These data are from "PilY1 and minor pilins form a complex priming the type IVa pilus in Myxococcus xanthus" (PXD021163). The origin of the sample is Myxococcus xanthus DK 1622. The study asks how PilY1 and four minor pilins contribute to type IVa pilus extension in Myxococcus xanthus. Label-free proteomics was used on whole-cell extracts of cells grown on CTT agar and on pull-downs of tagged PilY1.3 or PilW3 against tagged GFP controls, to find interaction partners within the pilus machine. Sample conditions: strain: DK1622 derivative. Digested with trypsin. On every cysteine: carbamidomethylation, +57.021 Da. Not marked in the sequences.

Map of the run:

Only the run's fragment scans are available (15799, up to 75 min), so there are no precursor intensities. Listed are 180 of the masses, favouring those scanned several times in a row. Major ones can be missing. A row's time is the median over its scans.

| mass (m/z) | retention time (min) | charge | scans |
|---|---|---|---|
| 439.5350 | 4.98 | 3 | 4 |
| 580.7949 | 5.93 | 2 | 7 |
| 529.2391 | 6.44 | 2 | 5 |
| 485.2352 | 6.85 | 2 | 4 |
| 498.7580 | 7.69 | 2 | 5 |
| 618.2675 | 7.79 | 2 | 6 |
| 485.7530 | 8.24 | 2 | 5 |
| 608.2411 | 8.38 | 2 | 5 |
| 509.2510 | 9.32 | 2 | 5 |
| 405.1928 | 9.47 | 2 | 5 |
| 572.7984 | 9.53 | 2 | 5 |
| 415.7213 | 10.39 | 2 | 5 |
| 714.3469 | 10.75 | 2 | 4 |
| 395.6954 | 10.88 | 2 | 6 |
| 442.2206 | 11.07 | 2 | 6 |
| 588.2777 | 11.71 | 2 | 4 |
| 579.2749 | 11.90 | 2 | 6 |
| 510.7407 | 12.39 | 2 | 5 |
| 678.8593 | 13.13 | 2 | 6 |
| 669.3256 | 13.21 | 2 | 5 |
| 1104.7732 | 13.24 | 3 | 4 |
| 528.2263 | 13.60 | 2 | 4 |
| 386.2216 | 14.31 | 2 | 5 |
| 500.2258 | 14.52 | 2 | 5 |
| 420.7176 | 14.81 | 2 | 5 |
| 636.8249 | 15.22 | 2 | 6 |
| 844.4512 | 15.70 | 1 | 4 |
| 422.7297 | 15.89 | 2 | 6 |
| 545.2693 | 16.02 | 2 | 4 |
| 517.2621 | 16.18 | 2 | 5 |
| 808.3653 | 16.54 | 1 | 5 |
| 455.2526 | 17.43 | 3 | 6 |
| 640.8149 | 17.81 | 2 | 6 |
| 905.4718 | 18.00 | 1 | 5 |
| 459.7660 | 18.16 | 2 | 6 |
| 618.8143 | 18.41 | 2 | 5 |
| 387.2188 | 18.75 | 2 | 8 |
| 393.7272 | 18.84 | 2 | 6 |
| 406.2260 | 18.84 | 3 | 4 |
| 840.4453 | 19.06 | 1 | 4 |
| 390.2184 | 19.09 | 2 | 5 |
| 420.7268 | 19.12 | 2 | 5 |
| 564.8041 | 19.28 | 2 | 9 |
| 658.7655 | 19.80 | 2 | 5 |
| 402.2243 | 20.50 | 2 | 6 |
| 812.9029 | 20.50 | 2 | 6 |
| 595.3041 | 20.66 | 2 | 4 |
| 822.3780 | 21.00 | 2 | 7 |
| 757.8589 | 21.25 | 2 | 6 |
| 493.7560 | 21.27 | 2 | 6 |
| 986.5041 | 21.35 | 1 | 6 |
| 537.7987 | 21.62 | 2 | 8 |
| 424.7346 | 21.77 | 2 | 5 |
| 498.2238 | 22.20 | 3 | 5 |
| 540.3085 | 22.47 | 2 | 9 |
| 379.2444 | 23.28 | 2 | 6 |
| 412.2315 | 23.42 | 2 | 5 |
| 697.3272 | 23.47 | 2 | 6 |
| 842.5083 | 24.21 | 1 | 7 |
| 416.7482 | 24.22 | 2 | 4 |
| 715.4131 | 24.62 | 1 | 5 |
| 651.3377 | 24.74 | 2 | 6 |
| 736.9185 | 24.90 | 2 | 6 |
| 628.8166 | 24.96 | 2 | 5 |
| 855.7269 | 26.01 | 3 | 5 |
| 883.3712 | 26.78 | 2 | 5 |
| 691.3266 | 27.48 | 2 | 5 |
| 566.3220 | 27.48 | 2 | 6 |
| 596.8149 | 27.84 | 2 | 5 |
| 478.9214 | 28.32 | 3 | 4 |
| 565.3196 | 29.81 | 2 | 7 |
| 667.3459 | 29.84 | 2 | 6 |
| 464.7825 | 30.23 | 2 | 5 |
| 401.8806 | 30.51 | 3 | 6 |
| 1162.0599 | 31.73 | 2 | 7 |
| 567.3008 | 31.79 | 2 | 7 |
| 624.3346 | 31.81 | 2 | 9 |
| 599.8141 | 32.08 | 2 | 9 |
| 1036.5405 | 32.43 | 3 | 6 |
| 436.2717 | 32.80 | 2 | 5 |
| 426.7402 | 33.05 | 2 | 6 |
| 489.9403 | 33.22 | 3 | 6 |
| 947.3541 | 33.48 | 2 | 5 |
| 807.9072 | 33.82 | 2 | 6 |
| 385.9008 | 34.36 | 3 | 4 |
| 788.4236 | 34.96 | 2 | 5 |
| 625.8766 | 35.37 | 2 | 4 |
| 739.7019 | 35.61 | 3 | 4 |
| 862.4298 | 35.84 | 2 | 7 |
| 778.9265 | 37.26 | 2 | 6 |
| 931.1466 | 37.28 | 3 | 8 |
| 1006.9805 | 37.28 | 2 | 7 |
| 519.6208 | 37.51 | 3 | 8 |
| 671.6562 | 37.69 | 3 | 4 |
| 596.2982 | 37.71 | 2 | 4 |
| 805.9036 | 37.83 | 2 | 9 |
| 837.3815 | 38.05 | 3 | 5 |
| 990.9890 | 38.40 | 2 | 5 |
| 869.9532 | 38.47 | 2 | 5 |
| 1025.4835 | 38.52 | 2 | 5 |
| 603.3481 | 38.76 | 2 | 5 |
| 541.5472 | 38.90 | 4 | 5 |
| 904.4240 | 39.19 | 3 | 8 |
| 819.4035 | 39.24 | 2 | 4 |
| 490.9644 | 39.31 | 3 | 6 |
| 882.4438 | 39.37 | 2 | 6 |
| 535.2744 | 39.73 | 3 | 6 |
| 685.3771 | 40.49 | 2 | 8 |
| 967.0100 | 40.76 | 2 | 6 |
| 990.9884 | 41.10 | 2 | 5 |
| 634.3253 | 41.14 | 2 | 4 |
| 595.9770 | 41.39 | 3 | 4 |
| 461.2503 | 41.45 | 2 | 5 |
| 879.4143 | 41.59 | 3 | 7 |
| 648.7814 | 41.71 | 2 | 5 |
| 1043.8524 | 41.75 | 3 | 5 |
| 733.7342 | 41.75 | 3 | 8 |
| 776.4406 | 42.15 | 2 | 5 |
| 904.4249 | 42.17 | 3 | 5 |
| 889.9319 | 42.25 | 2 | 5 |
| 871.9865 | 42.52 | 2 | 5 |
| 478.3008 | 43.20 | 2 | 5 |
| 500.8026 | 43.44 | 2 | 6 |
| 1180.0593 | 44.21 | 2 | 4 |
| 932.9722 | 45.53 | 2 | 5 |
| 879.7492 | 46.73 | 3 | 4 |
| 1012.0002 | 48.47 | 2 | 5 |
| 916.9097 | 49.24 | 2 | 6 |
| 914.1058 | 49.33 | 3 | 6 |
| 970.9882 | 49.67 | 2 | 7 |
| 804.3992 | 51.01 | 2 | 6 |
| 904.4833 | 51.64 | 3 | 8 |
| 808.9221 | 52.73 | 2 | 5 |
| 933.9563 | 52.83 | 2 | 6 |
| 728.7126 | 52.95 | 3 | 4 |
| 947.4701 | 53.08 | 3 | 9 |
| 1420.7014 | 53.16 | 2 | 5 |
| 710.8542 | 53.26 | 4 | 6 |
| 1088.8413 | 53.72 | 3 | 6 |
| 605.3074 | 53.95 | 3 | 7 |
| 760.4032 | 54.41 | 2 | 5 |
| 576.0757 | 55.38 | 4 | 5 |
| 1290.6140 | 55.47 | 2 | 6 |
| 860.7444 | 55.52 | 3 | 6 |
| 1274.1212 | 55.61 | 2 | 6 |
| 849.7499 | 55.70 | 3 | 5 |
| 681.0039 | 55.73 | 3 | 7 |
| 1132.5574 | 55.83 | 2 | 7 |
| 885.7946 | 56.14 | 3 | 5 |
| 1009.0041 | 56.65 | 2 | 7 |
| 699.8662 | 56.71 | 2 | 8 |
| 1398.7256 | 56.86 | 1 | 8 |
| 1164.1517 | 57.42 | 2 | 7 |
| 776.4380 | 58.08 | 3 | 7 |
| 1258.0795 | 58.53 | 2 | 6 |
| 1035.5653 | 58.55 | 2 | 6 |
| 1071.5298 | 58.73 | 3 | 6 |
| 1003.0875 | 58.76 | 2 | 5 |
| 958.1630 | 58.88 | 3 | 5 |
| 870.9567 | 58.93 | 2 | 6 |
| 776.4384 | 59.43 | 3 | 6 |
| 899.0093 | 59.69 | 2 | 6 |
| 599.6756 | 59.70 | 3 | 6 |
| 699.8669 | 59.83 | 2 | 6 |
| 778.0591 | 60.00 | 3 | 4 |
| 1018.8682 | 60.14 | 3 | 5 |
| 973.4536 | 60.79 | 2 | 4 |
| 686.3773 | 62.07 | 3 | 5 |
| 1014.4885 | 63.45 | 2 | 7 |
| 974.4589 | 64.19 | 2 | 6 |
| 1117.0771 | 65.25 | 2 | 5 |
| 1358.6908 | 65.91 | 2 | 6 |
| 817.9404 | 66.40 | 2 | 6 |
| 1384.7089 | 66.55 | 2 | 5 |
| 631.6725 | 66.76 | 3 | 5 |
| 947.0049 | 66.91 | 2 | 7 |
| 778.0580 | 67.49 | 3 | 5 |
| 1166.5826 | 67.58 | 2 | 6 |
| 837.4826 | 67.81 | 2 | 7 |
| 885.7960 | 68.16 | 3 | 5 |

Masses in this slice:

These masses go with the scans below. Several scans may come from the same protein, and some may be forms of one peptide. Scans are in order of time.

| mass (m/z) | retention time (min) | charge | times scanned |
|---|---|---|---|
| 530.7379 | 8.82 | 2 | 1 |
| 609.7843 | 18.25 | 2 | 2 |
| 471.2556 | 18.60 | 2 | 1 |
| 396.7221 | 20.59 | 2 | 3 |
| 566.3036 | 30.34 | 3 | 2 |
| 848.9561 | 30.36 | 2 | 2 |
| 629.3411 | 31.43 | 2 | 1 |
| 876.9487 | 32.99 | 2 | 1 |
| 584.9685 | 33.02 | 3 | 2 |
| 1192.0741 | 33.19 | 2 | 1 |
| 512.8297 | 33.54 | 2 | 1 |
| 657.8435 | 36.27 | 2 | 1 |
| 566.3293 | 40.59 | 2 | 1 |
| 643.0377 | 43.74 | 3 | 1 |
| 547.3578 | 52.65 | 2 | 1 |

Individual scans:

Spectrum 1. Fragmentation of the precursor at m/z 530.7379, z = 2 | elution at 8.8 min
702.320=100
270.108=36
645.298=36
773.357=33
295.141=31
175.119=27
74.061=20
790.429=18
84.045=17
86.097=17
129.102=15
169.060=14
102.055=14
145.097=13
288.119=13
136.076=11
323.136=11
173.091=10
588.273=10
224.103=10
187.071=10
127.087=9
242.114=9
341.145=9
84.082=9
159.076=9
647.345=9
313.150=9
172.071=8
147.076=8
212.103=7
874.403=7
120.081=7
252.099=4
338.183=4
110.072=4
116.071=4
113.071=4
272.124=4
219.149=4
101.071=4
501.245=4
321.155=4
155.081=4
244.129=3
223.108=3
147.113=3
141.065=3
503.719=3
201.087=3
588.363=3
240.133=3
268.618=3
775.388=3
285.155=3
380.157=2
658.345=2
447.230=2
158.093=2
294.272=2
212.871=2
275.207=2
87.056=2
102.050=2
Peptide: EGTAGGSYYR, near certain, 99%
Peak labels:
mz,ion
74.06,T immonium
84.05,E-H2O immonium
102.06,a1
136.08,Y immonium
145.10,int TA-CO
155.08,int TA-H2O
158.09,y1-NH3
159.08,a2
169.06,b2-H2O
173.09,int TA
175.12,y1
187.07,b2
270.11,b3-H2O
288.12,b3
321.16,y2-NH3
338.18,y2
341.15,b4-H2O
501.25,y3
588.27,y4
645.30,y5
702.32,y6
773.36,y7
874.40,y8

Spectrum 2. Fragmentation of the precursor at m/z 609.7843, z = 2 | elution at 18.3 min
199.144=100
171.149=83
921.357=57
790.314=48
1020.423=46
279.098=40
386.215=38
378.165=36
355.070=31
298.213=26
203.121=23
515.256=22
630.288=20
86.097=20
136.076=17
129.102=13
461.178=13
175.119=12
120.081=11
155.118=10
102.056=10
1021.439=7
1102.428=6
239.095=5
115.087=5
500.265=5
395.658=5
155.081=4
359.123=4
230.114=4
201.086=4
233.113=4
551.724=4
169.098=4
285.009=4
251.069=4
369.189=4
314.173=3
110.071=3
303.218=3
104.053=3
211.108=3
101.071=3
Peptide: VVVMCDEPGGR, near certain, 99%
Peak labels:
mz,ion
102.06,E immonium
104.05,M immonium
155.08,int PG
171.15,a2
175.12,y1
199.14,b2
298.21,b3
369.19,y4-NH3
386.22,y4
395.66,y7²⁺
461.18,y8²⁺
515.26,y5
630.29,y6
790.31,y7
921.36,y8
1020.42,y9

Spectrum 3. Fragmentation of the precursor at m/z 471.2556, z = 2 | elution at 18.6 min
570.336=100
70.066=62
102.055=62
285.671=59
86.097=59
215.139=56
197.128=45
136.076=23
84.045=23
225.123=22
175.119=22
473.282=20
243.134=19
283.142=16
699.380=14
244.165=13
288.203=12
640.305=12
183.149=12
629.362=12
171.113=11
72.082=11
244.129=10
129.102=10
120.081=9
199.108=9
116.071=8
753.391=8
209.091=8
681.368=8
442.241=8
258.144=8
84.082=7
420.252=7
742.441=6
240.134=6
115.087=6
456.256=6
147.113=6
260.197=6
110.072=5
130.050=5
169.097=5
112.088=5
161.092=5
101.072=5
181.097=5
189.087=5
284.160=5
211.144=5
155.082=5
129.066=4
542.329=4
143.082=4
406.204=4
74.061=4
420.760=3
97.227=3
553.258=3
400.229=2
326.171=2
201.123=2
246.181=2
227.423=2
Peptide: ELEPGQLR, near certain, 99%
Peak labels:
mz,ion
70.07,P immonium
84.05,E-H2O immonium
86.10,L/I immonium
101.07,Q immonium
102.06,a1
112.09,R-NH3 immonium
155.08,int PG
175.12,y1
215.14,a2
225.12,b2-H2O
243.13,b2
283.14,int PGQ
285.67,y5²⁺
288.20,y2
456.26,y4-NH3
473.28,y4
570.34,y5
681.37,y6-H2O
699.38,y6

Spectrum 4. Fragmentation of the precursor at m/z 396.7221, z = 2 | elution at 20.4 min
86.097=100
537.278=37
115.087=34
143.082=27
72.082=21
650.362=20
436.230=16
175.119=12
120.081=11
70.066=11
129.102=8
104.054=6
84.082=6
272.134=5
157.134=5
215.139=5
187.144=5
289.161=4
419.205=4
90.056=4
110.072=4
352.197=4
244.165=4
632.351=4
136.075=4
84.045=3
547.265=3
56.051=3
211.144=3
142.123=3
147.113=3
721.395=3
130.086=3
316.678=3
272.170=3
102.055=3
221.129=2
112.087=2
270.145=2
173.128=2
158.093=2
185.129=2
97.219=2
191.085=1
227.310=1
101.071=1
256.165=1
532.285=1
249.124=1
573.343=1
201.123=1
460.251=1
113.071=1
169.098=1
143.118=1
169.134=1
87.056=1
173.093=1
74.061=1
Peptide: AALTFNR, near certain, 99%
Peak labels:
mz,ion
74.06,T immonium
86.10,L/I immonium
87.06,N immonium
112.09,R-NH3 immonium
115.09,a2
120.08,F immonium
143.08,b2
157.13,int AL-CO
158.09,y1-NH3
175.12,y1
185.13,int AL
187.14,int LT-CO
215.14,int LT
221.13,int TF-CO
249.12,int TF
256.17,b3
272.13,y2-NH3
289.16,y2
316.68,y5-H2O²⁺
352.20,y6-H2O²⁺
419.21,y3-NH3
436.23,y3
537.28,y4
632.35,y5-H2O
650.36,y5
721.40,y6

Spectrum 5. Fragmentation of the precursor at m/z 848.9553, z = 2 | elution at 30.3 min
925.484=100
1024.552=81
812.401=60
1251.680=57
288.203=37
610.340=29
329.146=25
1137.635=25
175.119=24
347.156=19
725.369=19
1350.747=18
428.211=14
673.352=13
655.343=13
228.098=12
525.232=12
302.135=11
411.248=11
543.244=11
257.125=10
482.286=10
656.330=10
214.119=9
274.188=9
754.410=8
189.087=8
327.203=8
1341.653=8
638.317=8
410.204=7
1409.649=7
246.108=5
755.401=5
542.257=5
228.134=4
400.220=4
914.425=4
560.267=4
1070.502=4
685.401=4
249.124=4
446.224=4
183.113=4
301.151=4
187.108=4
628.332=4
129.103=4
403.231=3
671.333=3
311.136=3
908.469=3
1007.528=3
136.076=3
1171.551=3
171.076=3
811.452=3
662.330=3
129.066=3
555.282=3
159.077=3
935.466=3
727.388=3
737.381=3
Peptide: TSGTVNLVLSDQAHVR, near certain, 99%
Peak labels:
mz,ion
159.08,int GT
171.08,b2-H2O
175.12,y1
189.09,b2
214.12,int VN
228.10,b3-H2O
228.13,int NL
246.11,b3
274.19,y2
327.20,int VNL
329.15,b4-H2O
347.16,b4
411.25,y3
428.21,b5-H2O
446.22,b5
482.29,y4
542.26,b6-H2O
543.24,b6-NH3
560.27,b6
610.34,y5
655.34,b7-H2O
656.33,b7-NH3
673.35,b7
725.37,y6
754.41,b8-H2O
812.40,y7
925.48,y8
1007.53,y9-NH3
1024.55,y9
1137.64,y10
1251.68,y11
1350.75,y12

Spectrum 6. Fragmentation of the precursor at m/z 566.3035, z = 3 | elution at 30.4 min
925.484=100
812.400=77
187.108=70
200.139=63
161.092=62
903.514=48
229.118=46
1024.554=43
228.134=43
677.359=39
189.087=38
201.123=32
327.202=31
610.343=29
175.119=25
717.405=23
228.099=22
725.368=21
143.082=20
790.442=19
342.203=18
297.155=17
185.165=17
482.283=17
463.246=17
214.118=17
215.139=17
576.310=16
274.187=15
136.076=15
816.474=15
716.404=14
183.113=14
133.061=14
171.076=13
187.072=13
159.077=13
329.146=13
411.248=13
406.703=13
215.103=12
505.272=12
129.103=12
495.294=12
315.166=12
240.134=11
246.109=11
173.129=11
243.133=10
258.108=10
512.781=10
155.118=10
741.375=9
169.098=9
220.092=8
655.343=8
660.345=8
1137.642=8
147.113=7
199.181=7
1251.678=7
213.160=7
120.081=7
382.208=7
The same neutral mass as scan 5, at another charge and at about the same time. Shared peaks include that scan's y4, y5, y6, y7, y8, y9, y10 and y11.
Peptide: TSGTVNLVLSDQAHVR, near certain, 99%
Peak labels:
mz,ion
159.08,int GT
161.09,a2
171.08,b2-H2O
173.13,int TV-CO
175.12,y1
183.11,int TV-H2O
185.17,int LV-CO
189.09,b2
200.14,int NL-CO
201.12,int TV
213.16,int LV
214.12,int VN
228.10,b3-H2O
228.13,int NL
246.11,b3
274.19,y2
297.16,int TVN-H2O
315.17,int TVN
327.20,int VNL
329.15,b4-H2O
406.70,y7²⁺
411.25,y3
463.25,y8²⁺
482.28,y4
512.78,y9²⁺
610.34,y5
655.34,b7-H2O
725.37,y6
812.40,y7
925.48,y8
1024.55,y9
1137.64,y10
1251.68,y11

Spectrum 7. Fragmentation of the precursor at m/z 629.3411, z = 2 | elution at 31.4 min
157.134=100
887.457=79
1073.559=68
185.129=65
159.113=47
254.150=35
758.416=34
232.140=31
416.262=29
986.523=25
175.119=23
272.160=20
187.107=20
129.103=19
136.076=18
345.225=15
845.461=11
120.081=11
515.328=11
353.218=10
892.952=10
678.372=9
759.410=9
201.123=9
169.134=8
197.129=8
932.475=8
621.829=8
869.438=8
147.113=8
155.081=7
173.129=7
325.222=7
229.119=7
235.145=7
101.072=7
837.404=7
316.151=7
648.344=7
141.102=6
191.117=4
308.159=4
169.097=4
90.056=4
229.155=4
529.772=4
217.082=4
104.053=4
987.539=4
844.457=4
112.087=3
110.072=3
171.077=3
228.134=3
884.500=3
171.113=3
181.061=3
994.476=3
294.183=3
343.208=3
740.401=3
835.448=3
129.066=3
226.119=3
Peptide: ALSVEENVALGR, near certain, 99%
Peak labels:
mz,ion
112.09,R-NH3 immonium
157.13,a2
159.11,int SV-CO
169.10,int SV-H2O
171.11,int VA
173.13,int LS-CO
175.12,y1
185.13,b2
187.11,int SV
201.12,int LS
229.12,int VE
232.14,y2
254.15,b3-H2O
272.16,b3
316.15,int SVE
345.23,y3
353.22,b4-H2O
416.26,y4
515.33,y5
740.40,y7-H2O
758.42,y7
887.46,y8
986.52,y9
1073.56,y10

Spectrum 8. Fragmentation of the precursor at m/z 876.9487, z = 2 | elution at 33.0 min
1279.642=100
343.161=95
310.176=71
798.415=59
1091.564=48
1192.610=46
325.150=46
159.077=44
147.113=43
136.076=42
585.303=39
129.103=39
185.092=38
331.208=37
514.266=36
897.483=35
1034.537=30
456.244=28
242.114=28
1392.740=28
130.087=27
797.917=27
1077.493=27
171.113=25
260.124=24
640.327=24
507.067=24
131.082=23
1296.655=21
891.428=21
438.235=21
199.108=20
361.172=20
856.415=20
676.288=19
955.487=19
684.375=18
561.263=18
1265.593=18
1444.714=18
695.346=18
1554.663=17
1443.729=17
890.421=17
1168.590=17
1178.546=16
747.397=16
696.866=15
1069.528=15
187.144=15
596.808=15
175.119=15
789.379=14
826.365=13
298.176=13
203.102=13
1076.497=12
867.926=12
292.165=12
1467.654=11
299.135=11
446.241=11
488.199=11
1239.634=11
Peptide: SATTLSTGHVNVAGFYK, near certain, 99%
Peak labels:
mz,ion
129.10,y1-H2O
130.09,y1-NH3
131.08,a2
136.08,Y immonium
147.11,y1
159.08,b2
171.11,int VA
185.09,int TT-H2O
203.10,int TT
242.11,b3-H2O
260.12,b3
292.17,y2-H2O
310.18,y2
343.16,b4-H2O
361.17,b4
456.24,b5-H2O
514.27,y4
585.30,y5
596.81,y11²⁺
640.33,y12²⁺
684.38,y6
696.87,y13²⁺
747.40,y14²⁺
797.92,y15²⁺
798.42,y7
856.42,b9
897.48,y8
955.49,b10
1034.54,y9
1069.53,b11
1091.56,y10
1168.59,b12
1192.61,y11
1239.63,b13
1279.64,y12
1296.66,b14
1392.74,y13
1443.73,b15

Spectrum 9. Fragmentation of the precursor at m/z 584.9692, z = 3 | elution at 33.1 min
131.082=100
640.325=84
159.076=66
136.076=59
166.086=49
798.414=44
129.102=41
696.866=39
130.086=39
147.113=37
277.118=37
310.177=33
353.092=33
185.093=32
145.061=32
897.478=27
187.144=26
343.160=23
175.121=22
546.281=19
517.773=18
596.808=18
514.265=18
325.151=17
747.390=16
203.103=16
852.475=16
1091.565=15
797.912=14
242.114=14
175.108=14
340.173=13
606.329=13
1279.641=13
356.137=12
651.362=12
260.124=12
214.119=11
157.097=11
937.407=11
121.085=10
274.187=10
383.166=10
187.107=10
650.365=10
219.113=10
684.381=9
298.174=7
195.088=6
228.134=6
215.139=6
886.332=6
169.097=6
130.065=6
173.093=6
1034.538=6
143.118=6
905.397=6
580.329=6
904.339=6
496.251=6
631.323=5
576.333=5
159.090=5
The same neutral mass as scan 8, at another charge and at about the same time. Recurring here: scan 8's y9, y10, y11²⁺, y12, y12²⁺, y13²⁺, y14²⁺ and y15²⁺.
Peptide: SATTLSTGHVNVAGFYK, near certain, 99%
Peak labels:
mz,ion
129.10,y1-H2O
130.09,y1-NH3
131.08,a2
136.08,Y immonium
147.11,y1
159.08,b2
173.09,int AT
175.11,int TT-CO
185.09,int TT-H2O
187.14,int TL-CO
195.09,int GH
203.10,int TT
214.12,int VN
215.14,int TL
228.13,int VAG
242.11,b3-H2O
260.12,b3
310.18,y2
343.16,b4-H2O
383.17,int STGH
514.27,y4
517.77,y9²⁺
546.28,y10²⁺
596.81,y11²⁺
631.32,y12-H2O²⁺
640.33,y12²⁺
684.38,y6
696.87,y13²⁺
747.39,y14²⁺
797.91,y15²⁺
798.41,y7
897.48,y8
1034.54,y9
1091.57,y10
1279.64,y12

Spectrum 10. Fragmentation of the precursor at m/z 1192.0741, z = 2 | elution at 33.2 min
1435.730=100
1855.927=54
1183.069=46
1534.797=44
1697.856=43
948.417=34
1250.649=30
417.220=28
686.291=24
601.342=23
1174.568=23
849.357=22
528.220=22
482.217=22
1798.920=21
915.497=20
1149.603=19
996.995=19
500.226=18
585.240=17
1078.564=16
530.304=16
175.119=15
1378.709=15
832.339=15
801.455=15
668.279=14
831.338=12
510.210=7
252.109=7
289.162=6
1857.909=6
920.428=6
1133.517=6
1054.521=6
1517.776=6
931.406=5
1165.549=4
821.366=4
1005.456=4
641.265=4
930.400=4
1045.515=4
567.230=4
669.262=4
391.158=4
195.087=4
Peptide: EFNHGTYVGQTAYNSLAIQNR, near certain, 99%
Peak labels:
mz,ion
175.12,y1
195.09,int HG
252.11,int NH
289.16,y2
391.16,b3
417.22,y3
500.23,a4
510.21,b4-H2O
528.22,b4
530.30,y4
567.23,b5-H2O
585.24,b5
601.34,y5
668.28,b6-H2O
669.26,b6-NH3
686.29,b6
801.46,y7
831.34,b7-H2O
849.36,b7
915.50,y8
920.43,a8
930.40,b8-H2O
931.41,b8-NH3
948.42,b8
997.00,y18²⁺
1005.46,b9
1045.52,y19-NH3²⁺
1078.56,y9
1149.60,y10
1183.07,precursor-H2O²⁺
1250.65,y11
1378.71,y12
1435.73,y13
1517.78,y14-NH3
1534.80,y14
1697.86,y15
1798.92,y16
1855.93,y17

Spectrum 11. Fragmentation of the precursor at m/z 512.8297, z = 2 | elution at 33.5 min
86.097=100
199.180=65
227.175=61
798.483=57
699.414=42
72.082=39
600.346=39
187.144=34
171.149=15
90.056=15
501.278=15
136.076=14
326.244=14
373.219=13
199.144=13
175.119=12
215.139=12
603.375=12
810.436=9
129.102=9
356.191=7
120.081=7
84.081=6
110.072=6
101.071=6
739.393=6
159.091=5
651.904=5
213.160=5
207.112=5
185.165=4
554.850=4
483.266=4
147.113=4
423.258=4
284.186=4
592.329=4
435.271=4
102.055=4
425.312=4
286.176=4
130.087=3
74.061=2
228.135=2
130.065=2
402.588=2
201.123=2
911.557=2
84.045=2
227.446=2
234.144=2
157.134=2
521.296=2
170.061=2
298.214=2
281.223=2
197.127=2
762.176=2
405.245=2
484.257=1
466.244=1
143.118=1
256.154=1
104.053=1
Peptide: LLVVVQPTR, near certain, 99%
Peak labels:
mz,ion
72.08,V immonium
74.06,T immonium
84.05,Q-NH3 immonium
86.10,L/I immonium
101.07,Q immonium
171.15,int VV-CO
175.12,y1
185.17,int LV-CO
199.14,int VV
199.18,a2
213.16,int LV
227.18,b2
228.14,int VQ
298.21,int VVV
326.24,b3
356.19,y3-NH3
373.22,y3
425.31,b4
483.27,y4-H2O
501.28,y4
600.35,y5
699.41,y6
798.48,y7
Looks chimeric with: TLAFASSLSK (2+), giving y1 147.11, b2 215.14, y2 234.14, b3 286.18, y5 521.30, y6 592.33, y7 739.39, y8 810.44

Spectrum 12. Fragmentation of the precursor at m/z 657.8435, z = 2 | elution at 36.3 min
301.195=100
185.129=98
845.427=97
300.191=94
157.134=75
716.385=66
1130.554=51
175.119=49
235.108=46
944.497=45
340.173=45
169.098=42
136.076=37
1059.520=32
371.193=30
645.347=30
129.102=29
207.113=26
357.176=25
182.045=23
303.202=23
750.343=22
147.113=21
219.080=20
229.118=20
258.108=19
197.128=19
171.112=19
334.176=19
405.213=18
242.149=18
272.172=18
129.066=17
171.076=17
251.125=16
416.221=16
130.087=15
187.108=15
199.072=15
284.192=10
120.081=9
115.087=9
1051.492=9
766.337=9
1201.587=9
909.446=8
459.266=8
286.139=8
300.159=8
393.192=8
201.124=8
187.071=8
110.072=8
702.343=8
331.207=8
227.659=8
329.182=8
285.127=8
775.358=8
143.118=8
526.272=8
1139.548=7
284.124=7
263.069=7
Peptide: LAADVEAWQGVR, near certain, 99%
Peak labels:
mz,ion
157.13,a2
175.12,y1
185.13,b2
258.11,int AAD
286.14,int ADV
331.21,y3
357.18,int AADV
371.19,b4
459.27,y4
645.35,y5
716.39,y6
845.43,y7
944.50,y8
1059.52,y9
1130.55,y10
1201.59,y11

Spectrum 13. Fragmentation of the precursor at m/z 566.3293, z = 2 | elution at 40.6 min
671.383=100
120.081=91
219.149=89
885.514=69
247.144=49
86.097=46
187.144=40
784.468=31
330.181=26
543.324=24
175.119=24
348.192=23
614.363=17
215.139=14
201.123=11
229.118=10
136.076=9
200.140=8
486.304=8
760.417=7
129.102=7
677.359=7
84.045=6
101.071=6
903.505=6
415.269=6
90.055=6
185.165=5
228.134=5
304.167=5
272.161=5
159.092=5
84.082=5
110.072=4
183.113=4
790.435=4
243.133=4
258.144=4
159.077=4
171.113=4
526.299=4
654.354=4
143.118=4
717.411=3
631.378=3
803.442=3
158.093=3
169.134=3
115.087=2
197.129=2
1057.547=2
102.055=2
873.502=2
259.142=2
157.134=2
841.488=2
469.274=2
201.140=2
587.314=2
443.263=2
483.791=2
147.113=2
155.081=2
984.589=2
Peptide: FVTLGAGPLTR, near certain, 99%
Peak labels:
mz,ion
86.10,L/I immonium
120.08,F immonium
143.12,int LG-CO
155.08,int GP
158.09,y1-NH3
171.11,int LG
175.12,y1
183.11,int VT-H2O
187.14,int TL-CO
197.13,int TL-H2O
201.12,int VT
215.14,int TL
219.15,a2
247.14,b2
259.14,y2-NH3
272.16,int TLG
330.18,b3-H2O
348.19,b3
443.26,y9²⁺
469.27,y4-NH3
483.79,y10-H2O²⁺
486.30,y4
526.30,y5-NH3
543.32,y5
614.36,y6
654.35,y7-NH3
671.38,y7
784.47,y8
885.51,y9
984.59,y10
Looks chimeric with: TGVLEIETIR (2+), giving b2 159.08, b3 258.14, y5 631.38, y6 760.42, y7 873.50

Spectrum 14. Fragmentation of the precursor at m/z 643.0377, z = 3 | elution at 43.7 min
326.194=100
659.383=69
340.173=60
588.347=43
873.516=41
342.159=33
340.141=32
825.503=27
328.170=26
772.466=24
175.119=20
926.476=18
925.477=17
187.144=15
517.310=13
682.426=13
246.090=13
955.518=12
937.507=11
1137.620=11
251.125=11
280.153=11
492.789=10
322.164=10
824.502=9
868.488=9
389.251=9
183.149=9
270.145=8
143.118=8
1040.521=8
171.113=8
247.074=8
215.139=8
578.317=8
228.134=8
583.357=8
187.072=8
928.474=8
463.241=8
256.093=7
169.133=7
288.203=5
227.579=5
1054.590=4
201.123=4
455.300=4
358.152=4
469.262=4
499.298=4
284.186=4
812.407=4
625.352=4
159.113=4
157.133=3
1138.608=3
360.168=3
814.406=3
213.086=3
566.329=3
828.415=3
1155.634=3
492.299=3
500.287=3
Peptide: KLNVQVGESVTLAAQTLR, near certain, 99%
Peak labels:
mz,ion
175.12,y1
288.20,y2
389.25,y3
455.30,b4
469.26,b9-H2O²⁺
499.30,y4-H2O
500.29,y4-NH3
517.31,y4
566.33,b5-NH3
578.32,b11²⁺
583.36,b5
588.35,y5
659.38,y6
682.43,b6
772.47,y7
868.49,b8
873.52,y8
937.51,b9-H2O
955.52,b9
1054.59,b10
1137.62,b11-H2O
1138.61,b11-NH3
1155.63,b11

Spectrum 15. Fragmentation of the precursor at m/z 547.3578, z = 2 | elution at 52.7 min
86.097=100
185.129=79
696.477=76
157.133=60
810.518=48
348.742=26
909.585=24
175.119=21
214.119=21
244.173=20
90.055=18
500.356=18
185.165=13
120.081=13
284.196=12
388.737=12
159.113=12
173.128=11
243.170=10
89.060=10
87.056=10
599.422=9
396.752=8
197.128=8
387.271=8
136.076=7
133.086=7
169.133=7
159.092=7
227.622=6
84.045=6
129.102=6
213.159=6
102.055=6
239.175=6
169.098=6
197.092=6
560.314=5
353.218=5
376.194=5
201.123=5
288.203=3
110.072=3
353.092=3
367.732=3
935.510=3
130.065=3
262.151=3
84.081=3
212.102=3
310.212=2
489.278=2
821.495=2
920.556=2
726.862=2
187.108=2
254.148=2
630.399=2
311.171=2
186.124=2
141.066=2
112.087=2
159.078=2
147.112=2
Peptide: ALVNPVLVLR, near certain, 99%
Peak labels:
mz,ion
86.10,L/I immonium
87.06,N immonium
112.09,R-NH3 immonium
157.13,a2
169.13,int PV-CO
175.12,y1
185.13,b2
185.17,int LV-CO
186.12,int VN-CO
197.13,int PV
212.10,int NP
213.16,int LV
214.12,int VN
284.20,b3
288.20,y2
310.21,int PVL
311.17,int VNP
348.74,y6²⁺
387.27,y3
500.36,y4
599.42,y5
696.48,y6
810.52,y7
909.59,y8

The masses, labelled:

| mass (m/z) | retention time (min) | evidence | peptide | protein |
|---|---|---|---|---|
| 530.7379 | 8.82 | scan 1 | EGTAGGSYYR | Uncharacterized protein (Q1DCK0) |
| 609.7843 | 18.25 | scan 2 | VVVMCDEPGGR | Uncharacterized protein (Q1DCK0) |
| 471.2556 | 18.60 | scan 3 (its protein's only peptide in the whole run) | ELEPGQLR | DNA-binding protein (Q1CVU7) (rests on one peptide) |
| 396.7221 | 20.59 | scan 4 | AALTFNR | Lipoprotein (Q1DCM8) |
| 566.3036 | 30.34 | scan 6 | TSGTVNLVLSDQAHVR | Lipoprotein (Q1D1J2) |
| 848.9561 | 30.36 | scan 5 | TSGTVNLVLSDQAHVR | Lipoprotein (Q1D1J2) |
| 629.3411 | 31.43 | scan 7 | ALSVEENVALGR | ABC transporter, ATP-binding protein (Q1D0H3) |
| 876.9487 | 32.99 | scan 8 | SATTLSTGHVNVAGFYK | ABC3 transporter permease C-terminal domain-containing protein (Q1D9M5) |
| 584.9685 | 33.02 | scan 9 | SATTLSTGHVNVAGFYK | ABC3 transporter permease C-terminal domain-containing protein (Q1D9M5) |
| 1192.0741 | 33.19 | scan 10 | EFNHGTYVGQTAYNSLAIQNR | Lipoprotein (Q1DCM8) |
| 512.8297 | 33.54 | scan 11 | LLVVVQPTR | ABC transporter, ATP-binding protein (Q1D0H3) |
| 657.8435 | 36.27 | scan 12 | LAADVEAWQGVR | Lipoprotein (Q1DEX0) |
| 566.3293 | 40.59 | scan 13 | FVTLGAGPLTR | Lipoprotein (Q1DEX0) |
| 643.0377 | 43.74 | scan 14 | KLNVQVGESVTLAAQTLR | ABC3 transporter permease C-terminal domain-containing protein (Q1D9M5) |
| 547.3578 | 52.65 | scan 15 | ALVNPVLVLR | Lipoprotein (Q1DEX0) |

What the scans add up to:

- Scans 1 and 2: 2 peptides of Uncharacterized protein (MXAN_1366, Q1DCK0). These scans cover residues 133-153 of its 165 residues.
- Scans 4 and 10: 2 peptides of Lipoprotein (MXAN_1338, Q1DCM8). These scans cover residues 37-64 of its 145 residues.
- Scans 7 and 11: 2 peptides of ABC transporter, ATP-binding protein (MXAN_5712, Q1D0H3). These scans cover residues 328-339 and 401-409 of its 485 residues.
- Scans 8, 9 and 14: 2 peptides of ABC3 transporter permease C-terminal domain-containing protein (MXAN_2428, Q1D9M5). These scans cover residues 50-66 and 157-174 of its 433 residues.
- Scans 12, 13 and 15: 3 peptides of Lipoprotein (MXAN_0534, Q1DEX0). These scans cover residues 238-248, 379-390 and 446-455 of its 507 residues.